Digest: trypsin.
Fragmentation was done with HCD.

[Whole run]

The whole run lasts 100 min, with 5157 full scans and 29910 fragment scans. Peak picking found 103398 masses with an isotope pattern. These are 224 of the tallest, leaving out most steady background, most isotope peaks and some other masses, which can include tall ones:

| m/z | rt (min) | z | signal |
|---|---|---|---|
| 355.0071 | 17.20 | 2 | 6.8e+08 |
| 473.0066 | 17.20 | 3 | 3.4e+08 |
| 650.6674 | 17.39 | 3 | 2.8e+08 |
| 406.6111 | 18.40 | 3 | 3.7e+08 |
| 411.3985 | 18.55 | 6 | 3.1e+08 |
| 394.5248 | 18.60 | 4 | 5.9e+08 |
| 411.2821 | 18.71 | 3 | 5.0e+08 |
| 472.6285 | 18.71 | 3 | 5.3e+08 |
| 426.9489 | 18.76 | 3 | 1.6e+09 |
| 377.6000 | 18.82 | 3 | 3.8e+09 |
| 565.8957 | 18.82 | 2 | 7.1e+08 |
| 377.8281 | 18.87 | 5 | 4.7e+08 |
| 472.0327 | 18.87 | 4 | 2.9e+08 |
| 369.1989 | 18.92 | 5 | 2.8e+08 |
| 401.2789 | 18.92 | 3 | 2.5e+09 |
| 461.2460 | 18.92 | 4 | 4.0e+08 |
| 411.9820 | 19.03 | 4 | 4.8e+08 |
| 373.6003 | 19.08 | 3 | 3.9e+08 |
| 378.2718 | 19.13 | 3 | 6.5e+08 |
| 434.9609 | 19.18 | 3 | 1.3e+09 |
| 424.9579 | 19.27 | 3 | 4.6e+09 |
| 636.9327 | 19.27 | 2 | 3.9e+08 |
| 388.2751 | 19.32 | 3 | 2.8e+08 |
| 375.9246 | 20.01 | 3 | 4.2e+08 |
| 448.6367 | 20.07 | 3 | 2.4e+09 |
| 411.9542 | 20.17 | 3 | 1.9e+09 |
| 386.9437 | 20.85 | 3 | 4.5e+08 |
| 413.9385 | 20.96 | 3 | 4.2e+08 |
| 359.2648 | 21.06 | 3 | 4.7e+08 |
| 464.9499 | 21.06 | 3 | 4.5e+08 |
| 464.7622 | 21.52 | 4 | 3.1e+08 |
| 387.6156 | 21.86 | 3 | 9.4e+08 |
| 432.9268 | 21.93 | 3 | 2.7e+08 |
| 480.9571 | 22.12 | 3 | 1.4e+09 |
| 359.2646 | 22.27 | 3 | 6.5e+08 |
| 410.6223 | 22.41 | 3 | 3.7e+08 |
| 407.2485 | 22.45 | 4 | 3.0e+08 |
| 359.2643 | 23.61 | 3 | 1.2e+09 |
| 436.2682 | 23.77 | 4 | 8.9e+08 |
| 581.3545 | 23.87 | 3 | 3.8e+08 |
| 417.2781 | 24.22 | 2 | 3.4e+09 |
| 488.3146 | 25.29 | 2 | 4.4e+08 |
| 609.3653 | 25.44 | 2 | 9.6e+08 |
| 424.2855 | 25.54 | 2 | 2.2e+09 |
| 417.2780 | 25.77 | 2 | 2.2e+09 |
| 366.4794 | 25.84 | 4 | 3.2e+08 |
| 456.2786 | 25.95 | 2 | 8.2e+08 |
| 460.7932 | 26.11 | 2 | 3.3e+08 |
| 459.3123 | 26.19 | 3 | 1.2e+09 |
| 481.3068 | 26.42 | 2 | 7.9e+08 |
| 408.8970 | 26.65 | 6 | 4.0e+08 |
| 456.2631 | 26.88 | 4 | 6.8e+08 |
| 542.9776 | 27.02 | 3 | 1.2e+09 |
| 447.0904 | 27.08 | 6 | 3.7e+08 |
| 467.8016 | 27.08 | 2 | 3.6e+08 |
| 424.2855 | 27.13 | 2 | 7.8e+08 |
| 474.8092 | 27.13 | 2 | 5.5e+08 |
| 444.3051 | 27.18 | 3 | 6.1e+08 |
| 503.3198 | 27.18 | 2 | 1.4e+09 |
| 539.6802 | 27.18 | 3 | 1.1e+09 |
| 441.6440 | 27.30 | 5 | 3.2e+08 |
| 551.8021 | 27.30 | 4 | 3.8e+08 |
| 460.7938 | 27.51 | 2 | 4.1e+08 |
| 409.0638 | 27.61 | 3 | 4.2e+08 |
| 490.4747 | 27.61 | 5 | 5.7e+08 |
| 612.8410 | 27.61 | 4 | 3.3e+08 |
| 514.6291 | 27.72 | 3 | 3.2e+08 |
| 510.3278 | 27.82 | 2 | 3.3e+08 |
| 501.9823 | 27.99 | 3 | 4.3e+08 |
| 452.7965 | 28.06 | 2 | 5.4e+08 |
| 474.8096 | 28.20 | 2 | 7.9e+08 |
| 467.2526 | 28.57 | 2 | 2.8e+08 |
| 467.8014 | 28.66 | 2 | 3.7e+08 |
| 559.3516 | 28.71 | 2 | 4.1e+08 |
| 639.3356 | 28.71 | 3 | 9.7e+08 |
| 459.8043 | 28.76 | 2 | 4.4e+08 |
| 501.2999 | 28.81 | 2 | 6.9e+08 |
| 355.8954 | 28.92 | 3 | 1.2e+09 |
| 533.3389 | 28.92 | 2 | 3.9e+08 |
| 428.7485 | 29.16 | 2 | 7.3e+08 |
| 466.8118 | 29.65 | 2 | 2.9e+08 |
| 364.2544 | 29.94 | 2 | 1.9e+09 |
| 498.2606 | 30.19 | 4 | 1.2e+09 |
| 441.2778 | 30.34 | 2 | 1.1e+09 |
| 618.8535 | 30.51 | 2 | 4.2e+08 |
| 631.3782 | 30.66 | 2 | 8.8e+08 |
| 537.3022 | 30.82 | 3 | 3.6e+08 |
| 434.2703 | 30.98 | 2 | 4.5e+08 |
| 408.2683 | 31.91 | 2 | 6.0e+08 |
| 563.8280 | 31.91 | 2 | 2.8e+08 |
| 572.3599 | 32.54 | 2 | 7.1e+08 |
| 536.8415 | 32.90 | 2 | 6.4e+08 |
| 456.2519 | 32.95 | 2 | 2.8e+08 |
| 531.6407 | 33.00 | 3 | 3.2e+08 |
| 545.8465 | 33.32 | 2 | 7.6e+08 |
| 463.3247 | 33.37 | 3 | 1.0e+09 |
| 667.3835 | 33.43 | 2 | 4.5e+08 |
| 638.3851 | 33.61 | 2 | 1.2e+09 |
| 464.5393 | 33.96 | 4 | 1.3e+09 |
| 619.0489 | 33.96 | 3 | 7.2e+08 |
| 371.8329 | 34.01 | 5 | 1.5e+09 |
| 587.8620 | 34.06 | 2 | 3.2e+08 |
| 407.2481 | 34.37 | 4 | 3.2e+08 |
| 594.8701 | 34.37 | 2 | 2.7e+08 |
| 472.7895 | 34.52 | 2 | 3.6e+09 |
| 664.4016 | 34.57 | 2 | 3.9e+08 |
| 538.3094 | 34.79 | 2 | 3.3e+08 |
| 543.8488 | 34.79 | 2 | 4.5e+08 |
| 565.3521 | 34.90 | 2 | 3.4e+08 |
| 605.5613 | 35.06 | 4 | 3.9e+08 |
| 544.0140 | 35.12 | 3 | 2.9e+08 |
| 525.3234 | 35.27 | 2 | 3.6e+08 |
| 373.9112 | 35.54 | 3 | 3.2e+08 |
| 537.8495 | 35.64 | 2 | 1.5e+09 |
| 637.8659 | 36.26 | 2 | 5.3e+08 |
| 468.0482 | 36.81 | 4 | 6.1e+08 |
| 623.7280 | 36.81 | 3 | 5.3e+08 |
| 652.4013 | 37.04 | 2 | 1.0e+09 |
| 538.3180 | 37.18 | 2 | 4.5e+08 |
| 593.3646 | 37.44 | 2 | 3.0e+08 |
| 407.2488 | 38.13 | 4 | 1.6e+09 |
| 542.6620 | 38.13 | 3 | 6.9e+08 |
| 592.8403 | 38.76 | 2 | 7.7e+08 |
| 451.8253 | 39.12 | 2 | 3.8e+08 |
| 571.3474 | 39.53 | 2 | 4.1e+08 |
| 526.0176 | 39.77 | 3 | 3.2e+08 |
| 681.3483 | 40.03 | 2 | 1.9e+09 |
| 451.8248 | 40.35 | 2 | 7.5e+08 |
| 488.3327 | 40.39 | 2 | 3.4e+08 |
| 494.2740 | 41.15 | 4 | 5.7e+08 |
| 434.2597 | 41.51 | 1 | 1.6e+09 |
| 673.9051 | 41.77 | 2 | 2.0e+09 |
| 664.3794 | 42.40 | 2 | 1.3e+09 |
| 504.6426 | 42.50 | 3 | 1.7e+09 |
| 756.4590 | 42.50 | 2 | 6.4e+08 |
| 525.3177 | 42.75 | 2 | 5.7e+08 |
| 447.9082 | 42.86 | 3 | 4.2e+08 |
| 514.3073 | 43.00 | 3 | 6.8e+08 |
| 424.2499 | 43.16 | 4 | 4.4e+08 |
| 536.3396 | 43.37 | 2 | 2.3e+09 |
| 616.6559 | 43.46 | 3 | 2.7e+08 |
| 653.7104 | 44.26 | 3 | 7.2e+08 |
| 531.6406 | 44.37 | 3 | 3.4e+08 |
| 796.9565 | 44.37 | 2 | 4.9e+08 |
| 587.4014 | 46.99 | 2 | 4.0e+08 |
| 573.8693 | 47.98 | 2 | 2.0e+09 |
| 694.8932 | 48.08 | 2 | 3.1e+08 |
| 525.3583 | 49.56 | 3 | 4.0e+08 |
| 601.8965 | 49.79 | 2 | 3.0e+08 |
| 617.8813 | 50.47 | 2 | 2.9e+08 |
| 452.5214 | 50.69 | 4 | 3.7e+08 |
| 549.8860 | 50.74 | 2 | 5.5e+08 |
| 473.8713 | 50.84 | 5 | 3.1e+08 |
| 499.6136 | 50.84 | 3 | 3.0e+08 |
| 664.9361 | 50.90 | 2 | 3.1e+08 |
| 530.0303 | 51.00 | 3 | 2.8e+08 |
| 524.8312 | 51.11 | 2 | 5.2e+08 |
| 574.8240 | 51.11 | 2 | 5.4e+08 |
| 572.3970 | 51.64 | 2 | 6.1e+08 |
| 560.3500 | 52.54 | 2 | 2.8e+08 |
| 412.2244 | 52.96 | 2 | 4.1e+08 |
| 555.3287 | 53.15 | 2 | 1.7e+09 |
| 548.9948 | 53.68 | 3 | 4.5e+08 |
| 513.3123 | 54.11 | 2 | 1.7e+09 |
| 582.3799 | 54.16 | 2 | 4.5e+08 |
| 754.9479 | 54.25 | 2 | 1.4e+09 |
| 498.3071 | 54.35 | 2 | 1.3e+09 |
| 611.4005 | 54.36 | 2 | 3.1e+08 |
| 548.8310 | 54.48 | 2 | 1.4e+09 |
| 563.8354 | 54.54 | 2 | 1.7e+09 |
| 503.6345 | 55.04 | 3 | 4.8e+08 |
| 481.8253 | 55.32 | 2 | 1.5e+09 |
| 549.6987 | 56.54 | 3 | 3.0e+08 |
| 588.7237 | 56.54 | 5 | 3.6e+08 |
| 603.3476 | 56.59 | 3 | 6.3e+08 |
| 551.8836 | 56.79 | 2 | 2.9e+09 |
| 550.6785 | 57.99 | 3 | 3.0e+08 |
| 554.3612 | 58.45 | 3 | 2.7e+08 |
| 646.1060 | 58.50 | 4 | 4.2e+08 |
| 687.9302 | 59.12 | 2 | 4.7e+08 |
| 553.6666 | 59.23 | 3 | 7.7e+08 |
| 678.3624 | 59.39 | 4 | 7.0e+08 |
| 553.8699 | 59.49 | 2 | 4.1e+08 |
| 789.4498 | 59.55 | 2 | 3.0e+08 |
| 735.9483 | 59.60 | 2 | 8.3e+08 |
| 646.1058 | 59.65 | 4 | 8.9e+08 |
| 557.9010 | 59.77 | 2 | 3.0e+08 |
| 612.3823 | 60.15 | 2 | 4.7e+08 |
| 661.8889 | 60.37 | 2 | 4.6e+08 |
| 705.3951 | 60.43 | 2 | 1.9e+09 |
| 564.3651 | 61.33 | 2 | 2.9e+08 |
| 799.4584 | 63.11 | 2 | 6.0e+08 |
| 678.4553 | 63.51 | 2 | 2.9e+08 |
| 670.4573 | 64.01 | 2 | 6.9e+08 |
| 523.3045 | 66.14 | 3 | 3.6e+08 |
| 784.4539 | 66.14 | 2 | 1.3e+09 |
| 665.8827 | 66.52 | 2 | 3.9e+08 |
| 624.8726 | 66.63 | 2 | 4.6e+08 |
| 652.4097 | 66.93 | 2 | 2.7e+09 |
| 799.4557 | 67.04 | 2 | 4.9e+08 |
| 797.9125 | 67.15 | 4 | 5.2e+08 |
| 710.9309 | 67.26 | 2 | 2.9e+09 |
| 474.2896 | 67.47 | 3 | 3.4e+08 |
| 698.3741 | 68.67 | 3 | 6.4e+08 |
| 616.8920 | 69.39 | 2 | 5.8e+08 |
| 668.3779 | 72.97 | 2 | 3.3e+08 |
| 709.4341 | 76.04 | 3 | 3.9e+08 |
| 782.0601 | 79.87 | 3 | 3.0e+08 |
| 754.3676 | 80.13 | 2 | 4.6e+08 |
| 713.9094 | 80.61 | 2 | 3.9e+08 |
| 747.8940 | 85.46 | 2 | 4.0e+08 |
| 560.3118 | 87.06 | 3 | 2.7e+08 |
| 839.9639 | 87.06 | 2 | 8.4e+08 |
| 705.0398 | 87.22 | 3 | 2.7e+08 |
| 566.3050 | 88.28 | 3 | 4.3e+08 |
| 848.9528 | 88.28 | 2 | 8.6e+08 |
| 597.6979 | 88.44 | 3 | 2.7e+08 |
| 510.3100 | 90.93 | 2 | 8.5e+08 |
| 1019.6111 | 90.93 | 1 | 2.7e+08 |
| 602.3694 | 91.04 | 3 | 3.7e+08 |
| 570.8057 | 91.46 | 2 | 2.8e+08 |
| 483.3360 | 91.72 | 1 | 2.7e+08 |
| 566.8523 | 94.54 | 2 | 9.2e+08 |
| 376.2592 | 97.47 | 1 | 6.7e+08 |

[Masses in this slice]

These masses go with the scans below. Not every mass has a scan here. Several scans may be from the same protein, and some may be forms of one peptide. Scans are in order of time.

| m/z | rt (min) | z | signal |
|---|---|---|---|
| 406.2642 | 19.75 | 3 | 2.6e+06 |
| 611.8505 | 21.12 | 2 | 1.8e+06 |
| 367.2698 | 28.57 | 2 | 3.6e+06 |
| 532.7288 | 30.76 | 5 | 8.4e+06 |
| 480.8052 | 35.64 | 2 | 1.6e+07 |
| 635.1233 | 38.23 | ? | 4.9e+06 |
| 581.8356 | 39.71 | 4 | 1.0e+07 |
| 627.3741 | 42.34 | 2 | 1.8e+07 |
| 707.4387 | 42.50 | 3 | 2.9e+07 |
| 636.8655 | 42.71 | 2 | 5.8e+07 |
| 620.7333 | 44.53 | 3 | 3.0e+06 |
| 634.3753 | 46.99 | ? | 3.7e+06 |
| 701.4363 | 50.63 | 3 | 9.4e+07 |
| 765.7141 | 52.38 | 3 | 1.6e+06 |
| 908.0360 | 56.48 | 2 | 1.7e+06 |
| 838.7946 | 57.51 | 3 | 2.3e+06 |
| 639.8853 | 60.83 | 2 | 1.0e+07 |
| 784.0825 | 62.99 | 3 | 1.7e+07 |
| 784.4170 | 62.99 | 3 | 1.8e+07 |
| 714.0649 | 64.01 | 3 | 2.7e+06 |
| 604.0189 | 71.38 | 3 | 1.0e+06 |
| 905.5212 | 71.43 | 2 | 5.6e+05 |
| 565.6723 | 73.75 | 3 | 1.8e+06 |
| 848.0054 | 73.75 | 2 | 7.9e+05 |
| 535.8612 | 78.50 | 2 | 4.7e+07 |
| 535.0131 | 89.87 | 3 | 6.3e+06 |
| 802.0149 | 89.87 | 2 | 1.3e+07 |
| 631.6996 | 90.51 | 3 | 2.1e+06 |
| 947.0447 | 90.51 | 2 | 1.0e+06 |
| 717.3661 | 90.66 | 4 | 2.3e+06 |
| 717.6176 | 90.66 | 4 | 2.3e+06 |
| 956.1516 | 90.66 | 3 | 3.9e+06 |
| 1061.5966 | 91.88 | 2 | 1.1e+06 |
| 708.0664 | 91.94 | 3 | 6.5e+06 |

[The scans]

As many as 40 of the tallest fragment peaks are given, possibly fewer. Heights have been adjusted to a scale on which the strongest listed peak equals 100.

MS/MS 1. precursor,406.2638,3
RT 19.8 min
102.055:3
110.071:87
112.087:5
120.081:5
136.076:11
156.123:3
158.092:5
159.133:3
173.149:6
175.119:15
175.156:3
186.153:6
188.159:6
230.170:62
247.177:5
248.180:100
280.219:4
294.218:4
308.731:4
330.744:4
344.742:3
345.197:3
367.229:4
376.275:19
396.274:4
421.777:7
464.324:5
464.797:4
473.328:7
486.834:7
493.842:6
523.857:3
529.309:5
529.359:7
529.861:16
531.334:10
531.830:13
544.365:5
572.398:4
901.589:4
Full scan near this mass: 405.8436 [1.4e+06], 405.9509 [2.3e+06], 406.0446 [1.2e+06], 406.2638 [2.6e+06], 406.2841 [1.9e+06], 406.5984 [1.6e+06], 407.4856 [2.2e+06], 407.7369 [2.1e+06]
Assigned peaks:
imm. R-NH3: 112.087
y1-NH3: 158.092
y1: 175.119
tag ion: 230.170
b2(2+): 344.742
b4(2+): 421.777
y5: 529.309
Interpretation: [TMT6plex]-TK[TMT6plex]PGISR
Match confidence: very low
Not ruled out: [TMT6plex]-TK[TMT6plex]PGLSR - very low
Protein: Uncharacterized protein (A0A669EYE0), if the peptide is right

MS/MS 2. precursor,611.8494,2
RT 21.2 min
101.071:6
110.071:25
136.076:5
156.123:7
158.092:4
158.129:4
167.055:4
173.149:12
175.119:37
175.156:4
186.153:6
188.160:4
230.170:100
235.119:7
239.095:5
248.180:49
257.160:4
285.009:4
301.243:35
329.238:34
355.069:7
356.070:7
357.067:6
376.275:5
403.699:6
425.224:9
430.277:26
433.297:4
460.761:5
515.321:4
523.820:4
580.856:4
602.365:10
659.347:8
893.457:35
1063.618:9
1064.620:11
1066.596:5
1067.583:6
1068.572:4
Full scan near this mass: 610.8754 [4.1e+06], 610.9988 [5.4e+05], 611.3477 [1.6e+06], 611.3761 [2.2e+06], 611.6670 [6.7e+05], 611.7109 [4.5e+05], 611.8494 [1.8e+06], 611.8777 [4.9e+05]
Assigned peaks:
imm. H: 110.071
y1-NH3: 158.092
y1: 175.119
tag ion: 230.170
internal PH: 235.119
y2-NH3: 257.160
a1: 301.243
b1: 329.238
b7(2+): 425.224
y4: 430.277
b4-H2O: 602.365
y7: 659.347
y9: 893.457
Interpretation: [TMT6plex]-VPHGGDGVVR at M+1
Match confidence: high

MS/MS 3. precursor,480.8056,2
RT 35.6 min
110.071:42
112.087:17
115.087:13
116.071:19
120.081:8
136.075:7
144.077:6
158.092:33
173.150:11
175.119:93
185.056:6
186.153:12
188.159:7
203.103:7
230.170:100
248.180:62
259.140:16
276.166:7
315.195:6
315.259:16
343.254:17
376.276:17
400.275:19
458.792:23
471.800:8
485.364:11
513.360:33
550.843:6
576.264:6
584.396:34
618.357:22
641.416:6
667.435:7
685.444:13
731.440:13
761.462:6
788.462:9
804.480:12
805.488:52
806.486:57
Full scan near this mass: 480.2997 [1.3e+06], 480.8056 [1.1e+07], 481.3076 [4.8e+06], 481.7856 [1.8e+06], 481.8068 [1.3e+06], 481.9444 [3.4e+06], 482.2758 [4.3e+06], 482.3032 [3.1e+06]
Assigned peaks:
imm. R-NH3: 112.087
y1-NH3: 158.092
y1: 175.119
tag ion: 230.170
y2-NH3: 259.140
y2: 276.166
a1: 315.259
b1: 343.254
b2: 400.275
prec-H2O(2+): 471.800
a3: 485.364
b3: 513.360
b4: 584.396
y6: 618.357
b5-H2O: 667.435
b5: 685.444
Interpretation: [TMT6plex]-LGLATTR
Match confidence: high

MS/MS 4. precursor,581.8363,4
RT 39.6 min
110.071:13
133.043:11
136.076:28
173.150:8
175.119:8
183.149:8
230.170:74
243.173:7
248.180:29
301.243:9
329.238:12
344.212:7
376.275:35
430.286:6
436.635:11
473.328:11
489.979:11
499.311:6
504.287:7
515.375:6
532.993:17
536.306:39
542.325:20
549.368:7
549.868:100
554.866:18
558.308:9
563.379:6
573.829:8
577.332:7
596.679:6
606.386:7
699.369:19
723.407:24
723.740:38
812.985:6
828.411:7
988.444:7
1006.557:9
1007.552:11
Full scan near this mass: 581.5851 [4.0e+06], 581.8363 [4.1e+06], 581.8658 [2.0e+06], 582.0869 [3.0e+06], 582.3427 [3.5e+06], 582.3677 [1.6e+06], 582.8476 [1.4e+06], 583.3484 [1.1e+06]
Assigned peaks:
imm. C(cam): 133.043
imm. Y: 136.076
tag ion: 230.170
b2(2+): 243.173
a1: 301.243
b1: 329.238
y1: 376.275
b9(3+): 499.311
y2: 536.306
b10(3+): 542.325
b6-NH3(2+): 554.866
b6(2+): 563.379
prec-NH3(4+): 577.332
b11(3+): 596.679
y3: 699.369
b10(2+): 812.985
y4: 828.411
y5: 988.444
Interpretation: [TMT6plex]-VRPSVK[TMT6plex]PIC[Carbamidomethyl]EYC[Carbamidomethyl]K[TMT6plex] at M+1
Match confidence: high

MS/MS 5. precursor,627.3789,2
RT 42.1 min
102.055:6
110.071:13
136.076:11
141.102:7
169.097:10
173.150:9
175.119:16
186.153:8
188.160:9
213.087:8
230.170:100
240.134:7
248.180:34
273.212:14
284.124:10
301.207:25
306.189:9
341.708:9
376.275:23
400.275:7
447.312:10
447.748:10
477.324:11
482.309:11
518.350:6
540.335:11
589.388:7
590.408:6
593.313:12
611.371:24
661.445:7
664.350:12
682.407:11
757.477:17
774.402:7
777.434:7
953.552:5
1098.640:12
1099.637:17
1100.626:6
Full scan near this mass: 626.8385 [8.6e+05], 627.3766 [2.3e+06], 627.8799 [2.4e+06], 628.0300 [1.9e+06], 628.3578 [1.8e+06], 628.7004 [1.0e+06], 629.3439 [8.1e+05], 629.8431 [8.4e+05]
Assigned peaks:
imm. E: 102.055
imm. Y: 136.076
tag ion: 230.170
a1: 273.212
b1: 301.207
y1: 376.275
y2: 477.324
y3: 590.408
b3: 593.313
y4: 661.445
b4: 664.350
b5: 777.434
y6: 953.552
Interpretation: [TMT6plex]-AYEAITK[TMT6plex]
Match confidence: high

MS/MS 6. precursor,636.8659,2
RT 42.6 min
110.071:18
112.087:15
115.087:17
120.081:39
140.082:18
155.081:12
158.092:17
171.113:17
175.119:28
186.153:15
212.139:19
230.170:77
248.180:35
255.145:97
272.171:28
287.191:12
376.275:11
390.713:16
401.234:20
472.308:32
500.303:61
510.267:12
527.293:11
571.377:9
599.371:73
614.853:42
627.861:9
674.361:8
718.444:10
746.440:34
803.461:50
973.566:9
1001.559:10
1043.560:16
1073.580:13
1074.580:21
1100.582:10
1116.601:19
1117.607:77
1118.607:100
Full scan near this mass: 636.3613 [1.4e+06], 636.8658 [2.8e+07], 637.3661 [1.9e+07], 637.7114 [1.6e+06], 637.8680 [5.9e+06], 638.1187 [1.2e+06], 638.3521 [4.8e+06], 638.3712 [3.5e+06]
Assigned peaks:
imm. R-NH3: 112.087
imm. F: 120.081
internal GP: 155.081
y1-NH3: 158.092
y1: 175.119
tag ion: 230.170
y2-NH3: 255.145
y2: 272.171
b1: 287.191
b3: 401.234
a4: 472.308
b4: 500.303
y5-NH3: 510.267
y5: 527.293
a5: 571.377
b5: 599.371
prec-H2O(2+): 627.861
y6: 674.361
a6: 718.444
b6: 746.440
b7: 803.461
a9: 973.566
b9: 1001.559
Interpretation: [TMT6plex]-GGGVVFGPTPR
Match confidence: high

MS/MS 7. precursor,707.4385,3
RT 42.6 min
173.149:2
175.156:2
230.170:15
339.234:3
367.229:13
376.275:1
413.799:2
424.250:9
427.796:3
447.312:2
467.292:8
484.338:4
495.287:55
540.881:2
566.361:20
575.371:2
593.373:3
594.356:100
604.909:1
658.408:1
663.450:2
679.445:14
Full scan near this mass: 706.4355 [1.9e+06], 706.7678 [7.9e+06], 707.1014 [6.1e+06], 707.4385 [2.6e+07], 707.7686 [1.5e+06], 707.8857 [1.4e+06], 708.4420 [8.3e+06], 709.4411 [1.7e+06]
Assigned peaks:
tag ion: 230.170
y1: 376.275
b4(2+): 427.796
y2: 447.312
b5(2+): 484.338
b6(2+): 540.881
y4: 575.371
b7(2+): 604.909
y5-CH4SO: 658.408
Interpretation: [TMT6plex]-K[TMT6plex]APVLIQTSM[Oxidation]GAAK[TMT6plex] at M+2
Match confidence: fairly high

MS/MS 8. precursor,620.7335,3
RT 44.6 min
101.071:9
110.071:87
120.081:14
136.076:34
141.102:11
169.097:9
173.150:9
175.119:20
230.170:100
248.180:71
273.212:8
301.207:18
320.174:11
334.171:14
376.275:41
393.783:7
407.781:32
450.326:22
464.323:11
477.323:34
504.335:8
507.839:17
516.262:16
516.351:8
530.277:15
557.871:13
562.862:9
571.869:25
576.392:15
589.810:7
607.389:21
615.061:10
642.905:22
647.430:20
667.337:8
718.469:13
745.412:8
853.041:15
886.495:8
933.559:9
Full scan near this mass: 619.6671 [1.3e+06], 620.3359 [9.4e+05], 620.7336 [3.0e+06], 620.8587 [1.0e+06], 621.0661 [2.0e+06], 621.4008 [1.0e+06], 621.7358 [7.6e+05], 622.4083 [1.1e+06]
Assigned peaks:
imm. Q: 101.071
tag ion: 230.170
y1: 376.275
b3(2+): 407.781
b4(2+): 464.323
y2: 477.323
b5(2+): 507.839
b6-H2O(2+): 562.862
b6(2+): 571.869
y3: 576.392
b7(2+): 607.389
prec-NH3(3+): 615.061
b8(2+): 642.905
y4: 647.430
y5: 718.469
y7: 933.559
Interpretation: [TMT6plex]-K[TMT6plex]LNISQAAVTK[TMT6plex]
Match confidence: high

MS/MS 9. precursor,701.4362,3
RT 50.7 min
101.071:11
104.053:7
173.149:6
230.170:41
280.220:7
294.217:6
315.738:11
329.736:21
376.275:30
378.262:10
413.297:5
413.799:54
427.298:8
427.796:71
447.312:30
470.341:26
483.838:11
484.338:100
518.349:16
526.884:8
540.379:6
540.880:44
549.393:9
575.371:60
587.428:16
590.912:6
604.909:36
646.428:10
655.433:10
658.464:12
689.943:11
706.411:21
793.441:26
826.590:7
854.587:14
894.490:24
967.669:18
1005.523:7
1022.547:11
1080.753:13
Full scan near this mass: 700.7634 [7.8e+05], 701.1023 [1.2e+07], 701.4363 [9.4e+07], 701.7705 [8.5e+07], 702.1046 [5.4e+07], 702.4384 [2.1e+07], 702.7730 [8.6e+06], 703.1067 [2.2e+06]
Assigned peaks:
imm. Q: 101.071
imm. M: 104.053
tag ion: 230.170
b1(2+): 294.217
b2(2+): 329.736
y1: 376.275
b3(2+): 378.262
b4(2+): 427.796
y2: 447.312
b5(2+): 484.338
y3: 518.349
b6(2+): 540.880
y4: 575.371
b1: 587.428
b7(2+): 604.909
b8-H2O(2+): 646.428
b8(2+): 655.433
b2: 658.464
b9-H2O(2+): 689.943
y5: 706.411
y6: 793.441
a4: 826.590
b4: 854.587
y7: 894.490
b5: 967.669
y8-NH3: 1005.523
y8: 1022.547
b6: 1080.753
Interpretation: [TMT6plex]-K[TMT6plex]APVLIQTSMGAAK[TMT6plex]
Match confidence: high

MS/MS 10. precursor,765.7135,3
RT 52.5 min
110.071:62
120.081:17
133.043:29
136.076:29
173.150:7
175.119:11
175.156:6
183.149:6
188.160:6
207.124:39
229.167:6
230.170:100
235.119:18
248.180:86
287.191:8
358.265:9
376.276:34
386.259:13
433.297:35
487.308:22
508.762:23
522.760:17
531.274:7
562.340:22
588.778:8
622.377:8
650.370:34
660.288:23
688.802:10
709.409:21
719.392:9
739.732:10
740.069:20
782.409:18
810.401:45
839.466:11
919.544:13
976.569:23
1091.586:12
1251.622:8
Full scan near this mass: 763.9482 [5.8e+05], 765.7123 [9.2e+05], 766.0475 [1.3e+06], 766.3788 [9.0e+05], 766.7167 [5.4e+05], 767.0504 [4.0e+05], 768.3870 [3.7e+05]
Assigned peaks:
imm. H: 110.071
imm. F: 120.081
imm. C(cam): 133.043
imm. Y: 136.076
internal PH-CO: 207.124
tag ion: 230.170
internal PH: 235.119
b1: 287.191
a2: 358.265
y1: 376.276
b2: 386.259
y2: 433.297
b3: 487.308
b7(2+): 522.760
y3: 562.340
a4: 622.377
b4: 650.370
b9(2+): 660.288
b10(2+): 688.802
y4: 709.409
a5: 782.409
b5: 810.401
y6: 919.544
y7: 976.569
y8: 1091.586
y9: 1251.622
Interpretation: [TMT6plex]-GVTYC[Carbamidomethyl]PHC[Carbamidomethyl]DGPLFEGK[TMT6plex]
Match confidence: high

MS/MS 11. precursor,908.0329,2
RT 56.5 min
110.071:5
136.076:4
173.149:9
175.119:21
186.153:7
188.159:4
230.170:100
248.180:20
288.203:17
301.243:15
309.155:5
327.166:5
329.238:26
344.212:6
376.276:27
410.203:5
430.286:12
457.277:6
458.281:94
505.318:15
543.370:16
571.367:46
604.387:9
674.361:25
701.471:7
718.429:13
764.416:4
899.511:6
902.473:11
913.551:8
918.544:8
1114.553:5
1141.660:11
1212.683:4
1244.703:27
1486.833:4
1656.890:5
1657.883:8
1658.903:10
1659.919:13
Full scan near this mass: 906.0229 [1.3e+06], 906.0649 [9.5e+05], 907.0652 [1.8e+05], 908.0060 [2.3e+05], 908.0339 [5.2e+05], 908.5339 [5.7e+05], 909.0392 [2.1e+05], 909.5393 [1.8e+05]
Assigned peaks:
tag ion: 230.170
a1: 301.243
internal PTQ-H2O: 309.155
internal PTQ: 327.166
b1: 329.238
y1: 376.276
a2: 430.286
b2: 458.281
y2: 505.318
a3: 543.370
b3: 571.367
y3: 604.387
y4: 718.429
y6: 918.544
y9: 1244.703
y11: 1486.833
Interpretation: [TMT6plex]-VEIPTQTVNVEK[TMT6plex]
Match confidence: high

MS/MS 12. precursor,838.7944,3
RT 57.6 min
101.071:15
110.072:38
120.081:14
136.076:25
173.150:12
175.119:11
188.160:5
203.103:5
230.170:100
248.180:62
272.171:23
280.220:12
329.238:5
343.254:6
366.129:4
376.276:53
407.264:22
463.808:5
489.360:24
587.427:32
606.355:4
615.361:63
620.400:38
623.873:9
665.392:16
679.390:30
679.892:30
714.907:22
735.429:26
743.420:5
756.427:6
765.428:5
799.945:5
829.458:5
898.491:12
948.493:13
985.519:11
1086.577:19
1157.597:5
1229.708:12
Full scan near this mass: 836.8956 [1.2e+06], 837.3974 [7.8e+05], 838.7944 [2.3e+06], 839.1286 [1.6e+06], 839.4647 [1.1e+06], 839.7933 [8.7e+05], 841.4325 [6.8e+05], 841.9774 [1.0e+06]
Assigned peaks:
imm. Q: 101.071
imm. Y: 136.076
tag ion: 230.170
internal SYD: 366.129
y1: 376.276
b3(2+): 407.264
b4(2+): 463.808
y2: 489.360
b1: 587.427
b7-H2O(2+): 606.355
b7(2+): 615.361
y3: 620.400
b8(2+): 679.390
b8(2+)+i: 679.892
b9(2+): 714.907
y4: 735.429
b10-H2O(2+): 756.427
b10(2+): 765.428
b11-H2O(2+): 799.945
y5: 898.491
y6: 985.519
y7: 1086.577
y8: 1157.597
b7: 1229.708
Interpretation: [TMT6plex]-K[TMT6plex]PELSTDQATSYDMLK[TMT6plex]
Match confidence: high

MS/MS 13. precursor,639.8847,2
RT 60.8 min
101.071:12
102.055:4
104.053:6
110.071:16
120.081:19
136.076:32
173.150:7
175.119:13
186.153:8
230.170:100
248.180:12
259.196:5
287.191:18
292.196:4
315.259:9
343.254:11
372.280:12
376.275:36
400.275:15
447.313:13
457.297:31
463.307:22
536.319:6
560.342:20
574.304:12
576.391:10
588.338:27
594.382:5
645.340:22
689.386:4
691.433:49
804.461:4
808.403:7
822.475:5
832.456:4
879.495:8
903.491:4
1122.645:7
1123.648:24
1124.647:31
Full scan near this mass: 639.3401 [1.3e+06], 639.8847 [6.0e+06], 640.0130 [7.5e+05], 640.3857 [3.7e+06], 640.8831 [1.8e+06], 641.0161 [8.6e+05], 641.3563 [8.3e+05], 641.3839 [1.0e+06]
Assigned peaks:
imm. M: 104.053
imm. F: 120.081
tag ion: 230.170
a1: 259.196
b1: 287.191
a2: 372.280
y1: 376.275
b2: 400.275
y2: 447.313
b3: 457.297
a4: 560.342
b4: 588.338
y3: 594.382
y4: 691.433
a6: 804.461
y5: 822.475
b6: 832.456
y6: 879.495
b7: 903.491
Interpretation: [TMT6plex]-GLGMPFAK[TMT6plex]
Match confidence: high

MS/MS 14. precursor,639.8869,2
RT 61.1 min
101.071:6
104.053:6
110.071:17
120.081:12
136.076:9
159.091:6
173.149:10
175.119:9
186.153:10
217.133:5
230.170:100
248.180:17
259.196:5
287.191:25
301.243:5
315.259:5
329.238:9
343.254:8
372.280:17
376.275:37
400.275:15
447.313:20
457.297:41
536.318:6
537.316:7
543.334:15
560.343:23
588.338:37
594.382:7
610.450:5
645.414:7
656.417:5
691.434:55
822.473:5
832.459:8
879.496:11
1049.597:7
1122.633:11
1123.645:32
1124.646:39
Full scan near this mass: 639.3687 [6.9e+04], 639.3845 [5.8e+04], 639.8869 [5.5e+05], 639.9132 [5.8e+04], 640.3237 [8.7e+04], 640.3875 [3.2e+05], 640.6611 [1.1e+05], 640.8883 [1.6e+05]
The same precursor as scan 13 and at about the same time. The peaks in common include that scan's b4, b6, y1, y2, y3, y4, y5 and y6.
Assigned peaks:
imm. M: 104.053
imm. F: 120.081
tag ion: 230.170
a1: 259.196
b1: 287.191
a2: 372.280
y1: 376.275
b2: 400.275
y2: 447.313
b3: 457.297
a4: 560.343
b4: 588.338
y3: 594.382
y4: 691.434
y5: 822.473
b6: 832.459
y6: 879.496
Interpretation: [TMT6plex]-GLGMPFAK[TMT6plex]
Match confidence: high

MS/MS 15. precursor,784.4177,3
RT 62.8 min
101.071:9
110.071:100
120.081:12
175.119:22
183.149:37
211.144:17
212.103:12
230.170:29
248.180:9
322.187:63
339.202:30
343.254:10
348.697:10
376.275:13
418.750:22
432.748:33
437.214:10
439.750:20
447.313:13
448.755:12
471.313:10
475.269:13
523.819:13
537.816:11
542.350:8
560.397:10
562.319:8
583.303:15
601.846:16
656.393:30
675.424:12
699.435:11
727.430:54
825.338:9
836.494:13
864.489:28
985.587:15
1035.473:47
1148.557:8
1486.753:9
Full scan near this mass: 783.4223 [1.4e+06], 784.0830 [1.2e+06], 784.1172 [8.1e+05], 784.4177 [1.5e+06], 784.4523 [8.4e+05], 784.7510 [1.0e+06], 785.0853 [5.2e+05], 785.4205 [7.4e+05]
Assigned peaks:
imm. Q: 101.071
imm. H: 110.071
imm. F: 120.081
y1: 175.119
internal PI-CO: 183.149
internal PI: 211.144
tag ion: 230.170
y2: 322.187
internal PIQ: 339.202
b1: 343.254
b6(2+): 432.748
y3: 437.214
b2: 471.313
b8(2+): 537.816
b3: 542.350
b9(2+): 601.846
b4: 656.393
a5: 699.435
b5: 727.430
y7: 825.338
a6: 836.494
b6: 864.489
y9: 1035.473
y10: 1148.557
y13: 1486.753
Interpretation: [TMT6plex]-LQANAHPIQLPIGSEDDFR at M+1
Match confidence: high

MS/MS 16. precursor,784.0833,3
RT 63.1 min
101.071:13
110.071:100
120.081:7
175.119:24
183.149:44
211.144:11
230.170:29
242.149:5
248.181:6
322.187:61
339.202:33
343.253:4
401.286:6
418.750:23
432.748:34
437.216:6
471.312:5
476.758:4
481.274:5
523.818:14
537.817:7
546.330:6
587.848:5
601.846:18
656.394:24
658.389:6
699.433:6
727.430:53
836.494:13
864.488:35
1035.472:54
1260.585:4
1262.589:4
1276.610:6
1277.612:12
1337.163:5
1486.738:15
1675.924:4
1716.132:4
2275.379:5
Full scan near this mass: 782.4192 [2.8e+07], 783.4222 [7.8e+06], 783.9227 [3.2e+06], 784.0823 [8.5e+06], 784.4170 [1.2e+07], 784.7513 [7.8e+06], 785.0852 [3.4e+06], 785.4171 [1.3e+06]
Assigned peaks:
imm. Q: 101.071
imm. H: 110.071
imm. F: 120.081
y1: 175.119
internal PI-CO: 183.149
internal PI: 211.144
tag ion: 230.170
internal IQ: 242.149
y2: 322.187
internal PIQ: 339.202
b1: 343.253
b6(2+): 432.748
y3: 437.216
b2: 471.312
b7(2+): 481.274
b8(2+): 537.817
b9(2+): 601.846
b4: 656.394
b10(2+): 658.389
a5: 699.433
b5: 727.430
a6: 836.494
b6: 864.488
y9: 1035.472
y11: 1276.610
y13: 1486.738
Interpretation: [TMT6plex]-LQANAHPIQLPIGSEDDFR
Match confidence: high

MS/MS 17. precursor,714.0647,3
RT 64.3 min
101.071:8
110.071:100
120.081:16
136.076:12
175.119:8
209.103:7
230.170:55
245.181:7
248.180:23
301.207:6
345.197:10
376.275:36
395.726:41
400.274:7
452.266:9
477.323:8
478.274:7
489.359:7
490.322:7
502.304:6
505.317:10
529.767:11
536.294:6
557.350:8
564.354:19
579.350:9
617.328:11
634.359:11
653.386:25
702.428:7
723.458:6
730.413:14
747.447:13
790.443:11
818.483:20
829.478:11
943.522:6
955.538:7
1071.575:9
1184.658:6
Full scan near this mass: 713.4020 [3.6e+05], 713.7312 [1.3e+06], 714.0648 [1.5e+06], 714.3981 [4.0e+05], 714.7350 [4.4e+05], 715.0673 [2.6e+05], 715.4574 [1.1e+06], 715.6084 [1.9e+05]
Assigned peaks:
imm. Q: 101.071
imm. H: 110.071
internal HA: 209.103
tag ion: 230.170
y1: 376.275
y6(2+): 478.274
y2: 505.317
b3: 617.328
y3: 634.359
b4: 730.413
y4: 747.447
y5: 818.483
b5: 829.478
y6: 955.538
Interpretation: [TMT6plex]-QQMIVDQIHAIEEK[TMT6plex]
Match confidence: high

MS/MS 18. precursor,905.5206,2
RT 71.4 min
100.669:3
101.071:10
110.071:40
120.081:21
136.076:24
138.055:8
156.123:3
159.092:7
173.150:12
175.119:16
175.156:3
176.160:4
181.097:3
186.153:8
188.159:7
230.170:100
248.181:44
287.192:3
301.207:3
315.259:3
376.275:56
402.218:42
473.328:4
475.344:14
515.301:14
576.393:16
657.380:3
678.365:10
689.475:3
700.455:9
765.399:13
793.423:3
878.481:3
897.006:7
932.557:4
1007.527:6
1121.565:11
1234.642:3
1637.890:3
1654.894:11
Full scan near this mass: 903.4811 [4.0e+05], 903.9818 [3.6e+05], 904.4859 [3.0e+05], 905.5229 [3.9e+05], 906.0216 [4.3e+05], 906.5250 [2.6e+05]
Assigned peaks:
imm. Y: 136.076
tag ion: 230.170
b1: 287.192
y1: 376.275
b2: 402.218
y2: 475.344
b3: 515.301
y3: 576.393
b4: 678.365
y4: 689.475
b5: 765.399
b6: 878.481
prec-NH3(2+): 897.006
y6: 932.557
b7: 1007.527
b8: 1121.565
b9: 1234.642
Interpretation: [TMT6plex]-GDIYSIENITVK[TMT6plex]
Match confidence: high

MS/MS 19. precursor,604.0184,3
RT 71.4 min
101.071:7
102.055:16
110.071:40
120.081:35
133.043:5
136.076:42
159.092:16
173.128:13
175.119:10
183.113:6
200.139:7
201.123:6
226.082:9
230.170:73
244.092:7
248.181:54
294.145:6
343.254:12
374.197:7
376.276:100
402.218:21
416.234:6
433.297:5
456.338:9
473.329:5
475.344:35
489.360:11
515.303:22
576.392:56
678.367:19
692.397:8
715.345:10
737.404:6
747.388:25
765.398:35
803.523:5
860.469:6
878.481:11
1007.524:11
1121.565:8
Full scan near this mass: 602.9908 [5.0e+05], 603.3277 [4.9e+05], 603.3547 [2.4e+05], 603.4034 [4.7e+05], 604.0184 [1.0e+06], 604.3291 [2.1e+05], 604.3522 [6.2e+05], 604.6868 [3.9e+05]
Same neutral mass as scan 18, in a different charge state and at about the same time. The peaks in common include scan 18's b4, b5, b6, b7, b8, y1, y2 and y3.
Assigned peaks:
imm. E: 102.055
imm. Y: 136.076
internal SI-CO: 173.128
internal SI-H2O: 183.113
internal SI: 201.123
internal EN-H2O: 226.082
tag ion: 230.170
internal EN: 244.092
y1: 376.276
b2: 402.218
y2: 475.344
b3: 515.303
y3: 576.392
b4: 678.367
a5: 737.404
b5-H2O: 747.388
b5: 765.398
y5: 803.523
b6-H2O: 860.469
b6: 878.481
b7: 1007.524
b8: 1121.565
Interpretation: [TMT6plex]-GDIYSIENITVK[TMT6plex]
Match confidence: high

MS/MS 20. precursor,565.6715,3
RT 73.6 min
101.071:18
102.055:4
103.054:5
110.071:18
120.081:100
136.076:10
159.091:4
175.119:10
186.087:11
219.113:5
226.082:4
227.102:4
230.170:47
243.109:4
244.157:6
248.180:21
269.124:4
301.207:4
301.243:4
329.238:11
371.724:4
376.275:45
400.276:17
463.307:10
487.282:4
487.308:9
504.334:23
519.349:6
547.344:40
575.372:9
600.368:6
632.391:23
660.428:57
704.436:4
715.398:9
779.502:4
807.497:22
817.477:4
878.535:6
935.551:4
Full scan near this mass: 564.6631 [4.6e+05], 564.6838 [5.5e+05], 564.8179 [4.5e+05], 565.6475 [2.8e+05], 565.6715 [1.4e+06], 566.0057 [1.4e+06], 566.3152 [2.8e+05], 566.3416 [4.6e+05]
Assigned peaks:
imm. Q: 101.071
imm. F: 120.081
internal GQ: 186.087
internal AF: 219.113
tag ion: 230.170
internal GQG: 243.109
y2-NH3(2+): 244.157
a1: 301.243
b1: 329.238
y1: 376.275
b2: 400.276
y2-NH3: 487.308
y2: 504.334
a3: 519.349
b3: 547.344
y3: 575.372
y4: 632.391
b4: 660.428
a5: 779.502
b5: 807.497
y6: 817.477
b6: 878.535
b7: 935.551
Interpretation: [TMT6plex]-VAFLFAGQGAQK[TMT6plex]
Match confidence: high

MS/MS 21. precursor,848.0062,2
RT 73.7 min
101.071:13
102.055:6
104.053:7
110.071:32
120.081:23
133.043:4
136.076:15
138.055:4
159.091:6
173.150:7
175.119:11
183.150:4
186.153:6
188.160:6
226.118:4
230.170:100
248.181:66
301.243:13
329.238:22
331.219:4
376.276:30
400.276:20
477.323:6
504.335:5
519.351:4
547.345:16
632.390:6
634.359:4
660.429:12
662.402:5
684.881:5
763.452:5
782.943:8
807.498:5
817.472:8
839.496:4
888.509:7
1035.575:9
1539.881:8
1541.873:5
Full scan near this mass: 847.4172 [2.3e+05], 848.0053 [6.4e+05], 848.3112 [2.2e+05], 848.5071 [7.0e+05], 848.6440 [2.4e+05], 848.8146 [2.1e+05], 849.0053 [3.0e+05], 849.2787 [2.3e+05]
Same neutral mass as scan 20, in a different charge state and at about the same time. Shared peaks include that scan's b2, b3, b4, b5, y1, y2, y4 and y6.
Assigned peaks:
imm. Q: 101.071
imm. F: 120.081
tag ion: 230.170
a1: 301.243
b1: 329.238
y1: 376.276
b2: 400.276
y2: 504.335
a3: 519.351
b3: 547.345
y4: 632.390
b4: 660.429
b5: 807.498
y6: 817.472
prec-NH3(2+): 839.496
y7: 888.509
y8: 1035.575
Interpretation: [TMT6plex]-VAFLFAGQGAQK[TMT6plex]
Match confidence: high

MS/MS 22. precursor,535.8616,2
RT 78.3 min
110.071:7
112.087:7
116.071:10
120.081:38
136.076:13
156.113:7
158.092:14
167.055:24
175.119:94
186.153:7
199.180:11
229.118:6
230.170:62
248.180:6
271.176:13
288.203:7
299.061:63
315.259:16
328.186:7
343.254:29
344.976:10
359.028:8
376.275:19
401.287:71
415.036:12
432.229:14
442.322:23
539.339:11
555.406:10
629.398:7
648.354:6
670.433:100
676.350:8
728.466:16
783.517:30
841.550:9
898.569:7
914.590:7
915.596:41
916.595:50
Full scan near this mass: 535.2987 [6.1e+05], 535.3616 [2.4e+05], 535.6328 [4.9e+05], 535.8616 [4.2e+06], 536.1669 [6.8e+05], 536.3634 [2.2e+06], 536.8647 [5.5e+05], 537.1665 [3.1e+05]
Assigned peaks:
imm. R-NH3: 112.087
y1-NH3: 158.092
y1: 175.119
internal LD: 229.118
tag ion: 230.170
y2-NH3: 271.176
y2: 288.203
a1: 315.259
internal VLD: 328.186
b1: 343.254
y3: 401.287
b2: 442.322
b3: 555.406
y5: 629.398
b4: 670.433
y6: 728.466
b5: 783.517
Interpretation: [TMT6plex]-LVLDLIR
Match confidence: high

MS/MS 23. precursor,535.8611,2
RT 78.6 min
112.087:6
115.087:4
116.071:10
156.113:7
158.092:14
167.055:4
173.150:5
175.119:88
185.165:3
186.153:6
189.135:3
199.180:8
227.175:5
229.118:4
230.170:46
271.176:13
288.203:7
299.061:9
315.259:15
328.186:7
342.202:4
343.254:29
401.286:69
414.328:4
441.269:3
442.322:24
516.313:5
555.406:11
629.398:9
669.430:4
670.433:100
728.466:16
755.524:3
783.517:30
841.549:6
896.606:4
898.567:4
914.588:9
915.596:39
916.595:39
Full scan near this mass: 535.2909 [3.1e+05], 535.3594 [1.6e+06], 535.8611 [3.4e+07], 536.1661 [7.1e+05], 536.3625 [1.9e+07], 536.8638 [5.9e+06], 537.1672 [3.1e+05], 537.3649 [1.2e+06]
The same precursor as scan 22 and at about the same time. The peaks in common include that scan's b3, b4, b5, y1, y2, y3, y5 and y6.
Assigned peaks:
imm. R-NH3: 112.087
y1-NH3: 158.092
y1: 175.119
internal LI-CO: 199.180
internal LI: 227.175
internal LD: 229.118
tag ion: 230.170
y2-NH3: 271.176
y2: 288.203
a1: 315.259
internal VLD: 328.186
internal LDL: 342.202
b1: 343.254
y3: 401.286
a2: 414.328
internal VLDL: 441.269
b2: 442.322
y4: 516.313
b3: 555.406
y5: 629.398
b4: 670.433
y6: 728.466
a5: 755.524
b5: 783.517
b6: 896.606
Interpretation: [TMT6plex]-LVLDLIR
Match confidence: high

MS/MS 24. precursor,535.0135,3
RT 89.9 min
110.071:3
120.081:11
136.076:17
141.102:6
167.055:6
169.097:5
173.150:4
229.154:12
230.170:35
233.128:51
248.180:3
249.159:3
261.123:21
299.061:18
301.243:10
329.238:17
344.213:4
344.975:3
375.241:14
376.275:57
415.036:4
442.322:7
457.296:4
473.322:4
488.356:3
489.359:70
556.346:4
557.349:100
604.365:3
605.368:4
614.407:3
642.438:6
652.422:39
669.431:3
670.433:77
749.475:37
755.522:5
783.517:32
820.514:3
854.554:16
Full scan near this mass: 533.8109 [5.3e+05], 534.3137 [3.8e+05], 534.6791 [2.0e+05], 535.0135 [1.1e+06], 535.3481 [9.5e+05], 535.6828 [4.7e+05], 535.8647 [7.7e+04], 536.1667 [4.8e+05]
Assigned peaks:
imm. Y: 136.076
internal AP-CO: 141.102
internal AP: 169.097
tag ion: 230.170
internal PY-CO: 233.128
internal PY: 261.123
a1: 301.243
b1: 329.238
y4(2+): 375.241
y1: 376.275
b2: 442.322
y2: 489.359
b3: 557.349
a4: 642.438
y3: 652.422
b4: 670.433
y4: 749.475
a5: 755.522
b5: 783.517
y5: 820.514
b6: 854.554
Interpretation: [TMT6plex]-VIDLLAPYLK[TMT6plex]
Match confidence: high

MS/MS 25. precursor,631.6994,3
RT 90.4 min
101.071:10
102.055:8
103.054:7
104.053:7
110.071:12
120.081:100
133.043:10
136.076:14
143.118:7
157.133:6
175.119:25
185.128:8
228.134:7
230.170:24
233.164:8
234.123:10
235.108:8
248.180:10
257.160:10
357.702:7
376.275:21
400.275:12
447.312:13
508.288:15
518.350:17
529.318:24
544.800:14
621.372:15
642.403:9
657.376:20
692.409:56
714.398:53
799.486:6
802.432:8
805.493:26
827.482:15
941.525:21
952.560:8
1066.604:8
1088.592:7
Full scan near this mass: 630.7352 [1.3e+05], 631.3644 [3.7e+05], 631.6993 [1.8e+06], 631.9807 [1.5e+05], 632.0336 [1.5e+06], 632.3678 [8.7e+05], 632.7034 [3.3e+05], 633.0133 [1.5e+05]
Assigned peaks:
imm. Q: 101.071
imm. E: 102.055
imm. F: 120.081
internal IA-CO: 157.133
y1: 175.119
internal IA: 185.128
internal LN: 228.134
tag ion: 230.170
internal SF: 235.108
y2-NH3: 257.160
b2: 400.275
y4: 508.288
b3: 529.318
y5: 621.372
b4: 657.376
y6: 692.409
b5: 714.398
a6: 799.486
y7: 805.493
b6: 827.482
b7: 941.525
y8: 952.560
y9: 1066.604
b8: 1088.592
Interpretation: [TMT6plex]-GLEQGLNFIAISFVR
Match confidence: high

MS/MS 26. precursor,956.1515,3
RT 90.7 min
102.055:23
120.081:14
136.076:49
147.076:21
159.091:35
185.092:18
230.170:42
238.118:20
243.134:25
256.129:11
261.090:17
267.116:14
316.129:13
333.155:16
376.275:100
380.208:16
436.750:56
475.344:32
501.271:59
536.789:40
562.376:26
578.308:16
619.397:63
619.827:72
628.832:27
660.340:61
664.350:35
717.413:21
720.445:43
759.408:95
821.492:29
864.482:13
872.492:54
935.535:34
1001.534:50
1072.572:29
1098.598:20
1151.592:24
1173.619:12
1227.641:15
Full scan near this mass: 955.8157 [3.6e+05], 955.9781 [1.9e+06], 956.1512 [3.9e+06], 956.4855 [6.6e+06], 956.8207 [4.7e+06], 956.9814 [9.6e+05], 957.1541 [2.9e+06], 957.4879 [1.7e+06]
Assigned peaks:
imm. E: 102.055
imm. Y: 136.076
tag ion: 230.170
internal LE: 243.134
internal ME: 261.090
y1: 376.275
y2: 475.344
y3: 562.376
y4: 619.397
b4: 660.340
y5: 720.445
b5: 759.408
y6: 821.492
b6: 872.492
y7: 935.535
b7: 1001.534
b8: 1072.572
y8: 1098.598
b9: 1173.619
y9: 1227.641
Interpretation: [TMT6plex]-DVTDVLEATTAYMEYNTTGSVK[TMT6plex]
Match confidence: high

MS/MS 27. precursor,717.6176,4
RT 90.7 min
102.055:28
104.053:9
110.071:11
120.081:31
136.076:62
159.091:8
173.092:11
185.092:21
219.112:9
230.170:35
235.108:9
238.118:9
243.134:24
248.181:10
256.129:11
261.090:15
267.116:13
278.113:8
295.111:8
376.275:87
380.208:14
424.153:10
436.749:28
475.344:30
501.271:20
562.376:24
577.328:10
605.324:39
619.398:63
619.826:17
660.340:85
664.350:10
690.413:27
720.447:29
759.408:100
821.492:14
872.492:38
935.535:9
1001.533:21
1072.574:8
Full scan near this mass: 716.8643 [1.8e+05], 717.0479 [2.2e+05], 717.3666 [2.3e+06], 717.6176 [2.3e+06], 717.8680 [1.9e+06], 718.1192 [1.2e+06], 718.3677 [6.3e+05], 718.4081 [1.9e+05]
Assigned peaks:
imm. E: 102.055
imm. M: 104.053
imm. Y: 136.076
internal AT: 173.092
tag ion: 230.170
internal AY: 235.108
internal LE: 243.134
internal ME: 261.090
internal YM-CO: 267.116
internal YN: 278.113
internal YM: 295.111
y1: 376.275
internal YME: 424.153
y2: 475.344
y3: 562.376
y9-H2O(2+): 605.324
y4: 619.398
b4: 660.340
y5: 720.447
b5: 759.408
y6: 821.492
b6: 872.492
y7: 935.535
b7: 1001.533
b8: 1072.574
Interpretation: [TMT6plex]-DVTDVLEATTAYMEYNTTGSVK[TMT6plex] at M+1
Match confidence: high

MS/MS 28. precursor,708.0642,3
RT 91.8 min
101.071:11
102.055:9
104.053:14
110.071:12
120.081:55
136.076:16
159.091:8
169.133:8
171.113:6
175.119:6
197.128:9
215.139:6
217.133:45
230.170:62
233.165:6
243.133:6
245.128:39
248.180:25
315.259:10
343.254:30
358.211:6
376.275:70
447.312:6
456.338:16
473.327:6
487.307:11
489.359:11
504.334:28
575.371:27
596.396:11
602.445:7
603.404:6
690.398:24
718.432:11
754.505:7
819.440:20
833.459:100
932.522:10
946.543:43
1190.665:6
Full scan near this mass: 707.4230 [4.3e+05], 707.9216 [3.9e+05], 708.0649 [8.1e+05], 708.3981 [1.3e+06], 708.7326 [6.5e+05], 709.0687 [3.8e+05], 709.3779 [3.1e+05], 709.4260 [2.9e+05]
Assigned peaks:
imm. Q: 101.071
imm. E: 102.055
imm. F: 120.081
internal LE-CO: 215.139
internal PF-CO: 217.133
tag ion: 230.170
internal LE: 243.133
internal PF: 245.128
a1: 315.259
b1: 343.254
internal IPF: 358.211
y1: 376.275
b2: 456.338
y2-NH3: 487.307
y2: 504.334
y3: 575.371
b3: 603.404
y4: 690.398
b4: 718.432
y5: 819.440
b5: 833.459
y6: 932.522
b6: 946.543
b8: 1190.665
Interpretation: [TMT6plex]-LLFDDIPFLEDAQK[TMT6plex]
Match confidence: high

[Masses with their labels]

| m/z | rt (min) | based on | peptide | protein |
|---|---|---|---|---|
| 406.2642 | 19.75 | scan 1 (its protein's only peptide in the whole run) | [TMT6plex]-TK[TMT6plex]PGISR (only a guess) | Uncharacterized protein (A0A669EYE0), if the peptide is right (rests on one peptide) |
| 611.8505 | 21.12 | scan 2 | [TMT6plex]-VPHGGDGVVR at M+1 | - |
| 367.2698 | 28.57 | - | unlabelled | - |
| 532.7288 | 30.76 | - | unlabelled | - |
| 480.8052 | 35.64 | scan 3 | [TMT6plex]-LGLATTR | - |
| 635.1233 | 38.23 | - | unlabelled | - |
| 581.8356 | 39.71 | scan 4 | [TMT6plex]-VRPSVK[TMT6plex]PIC[Carbamidomethyl]EYC[Carbamidomethyl]K[TMT6plex] at M+1 | - |
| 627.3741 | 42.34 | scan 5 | [TMT6plex]-AYEAITK[TMT6plex] | - |
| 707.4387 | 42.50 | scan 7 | [TMT6plex]-K[TMT6plex]APVLIQTSM[Oxidation]GAAK[TMT6plex] at M+2 | - |
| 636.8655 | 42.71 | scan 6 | [TMT6plex]-GGGVVFGPTPR | - |
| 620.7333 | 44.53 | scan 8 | [TMT6plex]-K[TMT6plex]LNISQAAVTK[TMT6plex] | - |
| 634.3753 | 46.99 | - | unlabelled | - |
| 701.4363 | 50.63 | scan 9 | [TMT6plex]-K[TMT6plex]APVLIQTSMGAAK[TMT6plex] | - |
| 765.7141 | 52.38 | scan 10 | [TMT6plex]-GVTYC[Carbamidomethyl]PHC[Carbamidomethyl]DGPLFEGK[TMT6plex] | - |
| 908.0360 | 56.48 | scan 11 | [TMT6plex]-VEIPTQTVNVEK[TMT6plex] | - |
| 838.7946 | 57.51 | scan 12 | [TMT6plex]-K[TMT6plex]PELSTDQATSYDMLK[TMT6plex] | - |
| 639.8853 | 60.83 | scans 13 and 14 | [TMT6plex]-GLGMPFAK[TMT6plex] | - |
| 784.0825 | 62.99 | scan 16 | [TMT6plex]-LQANAHPIQLPIGSEDDFR | - |
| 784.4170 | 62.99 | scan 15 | [TMT6plex]-LQANAHPIQLPIGSEDDFR at M+1 | - |
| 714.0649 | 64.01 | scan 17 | [TMT6plex]-QQMIVDQIHAIEEK[TMT6plex] | - |
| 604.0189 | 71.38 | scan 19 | [TMT6plex]-GDIYSIENITVK[TMT6plex] | - |
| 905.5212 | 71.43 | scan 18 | [TMT6plex]-GDIYSIENITVK[TMT6plex] | - |
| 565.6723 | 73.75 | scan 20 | [TMT6plex]-VAFLFAGQGAQK[TMT6plex] | - |
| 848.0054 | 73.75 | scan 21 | [TMT6plex]-VAFLFAGQGAQK[TMT6plex] | - |
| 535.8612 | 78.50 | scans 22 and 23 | [TMT6plex]-LVLDLIR | - |
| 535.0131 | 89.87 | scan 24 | [TMT6plex]-VIDLLAPYLK[TMT6plex] | - |
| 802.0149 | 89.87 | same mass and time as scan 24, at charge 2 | [TMT6plex]-VIDLLAPYLK[TMT6plex] | - |
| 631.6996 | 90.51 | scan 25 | [TMT6plex]-GLEQGLNFIAISFVR | - |
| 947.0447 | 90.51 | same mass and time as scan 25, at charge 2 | [TMT6plex]-GLEQGLNFIAISFVR | - |
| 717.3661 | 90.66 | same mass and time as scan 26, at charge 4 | [TMT6plex]-DVTDVLEATTAYMEYNTTGSVK[TMT6plex] | - |
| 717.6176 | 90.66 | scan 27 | [TMT6plex]-DVTDVLEATTAYMEYNTTGSVK[TMT6plex] at M+1 | - |
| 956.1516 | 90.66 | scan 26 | [TMT6plex]-DVTDVLEATTAYMEYNTTGSVK[TMT6plex] | - |
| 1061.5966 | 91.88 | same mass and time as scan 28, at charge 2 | [TMT6plex]-LLFDDIPFLEDAQK[TMT6plex] | - |
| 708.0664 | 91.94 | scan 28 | [TMT6plex]-LLFDDIPFLEDAQK[TMT6plex] | - |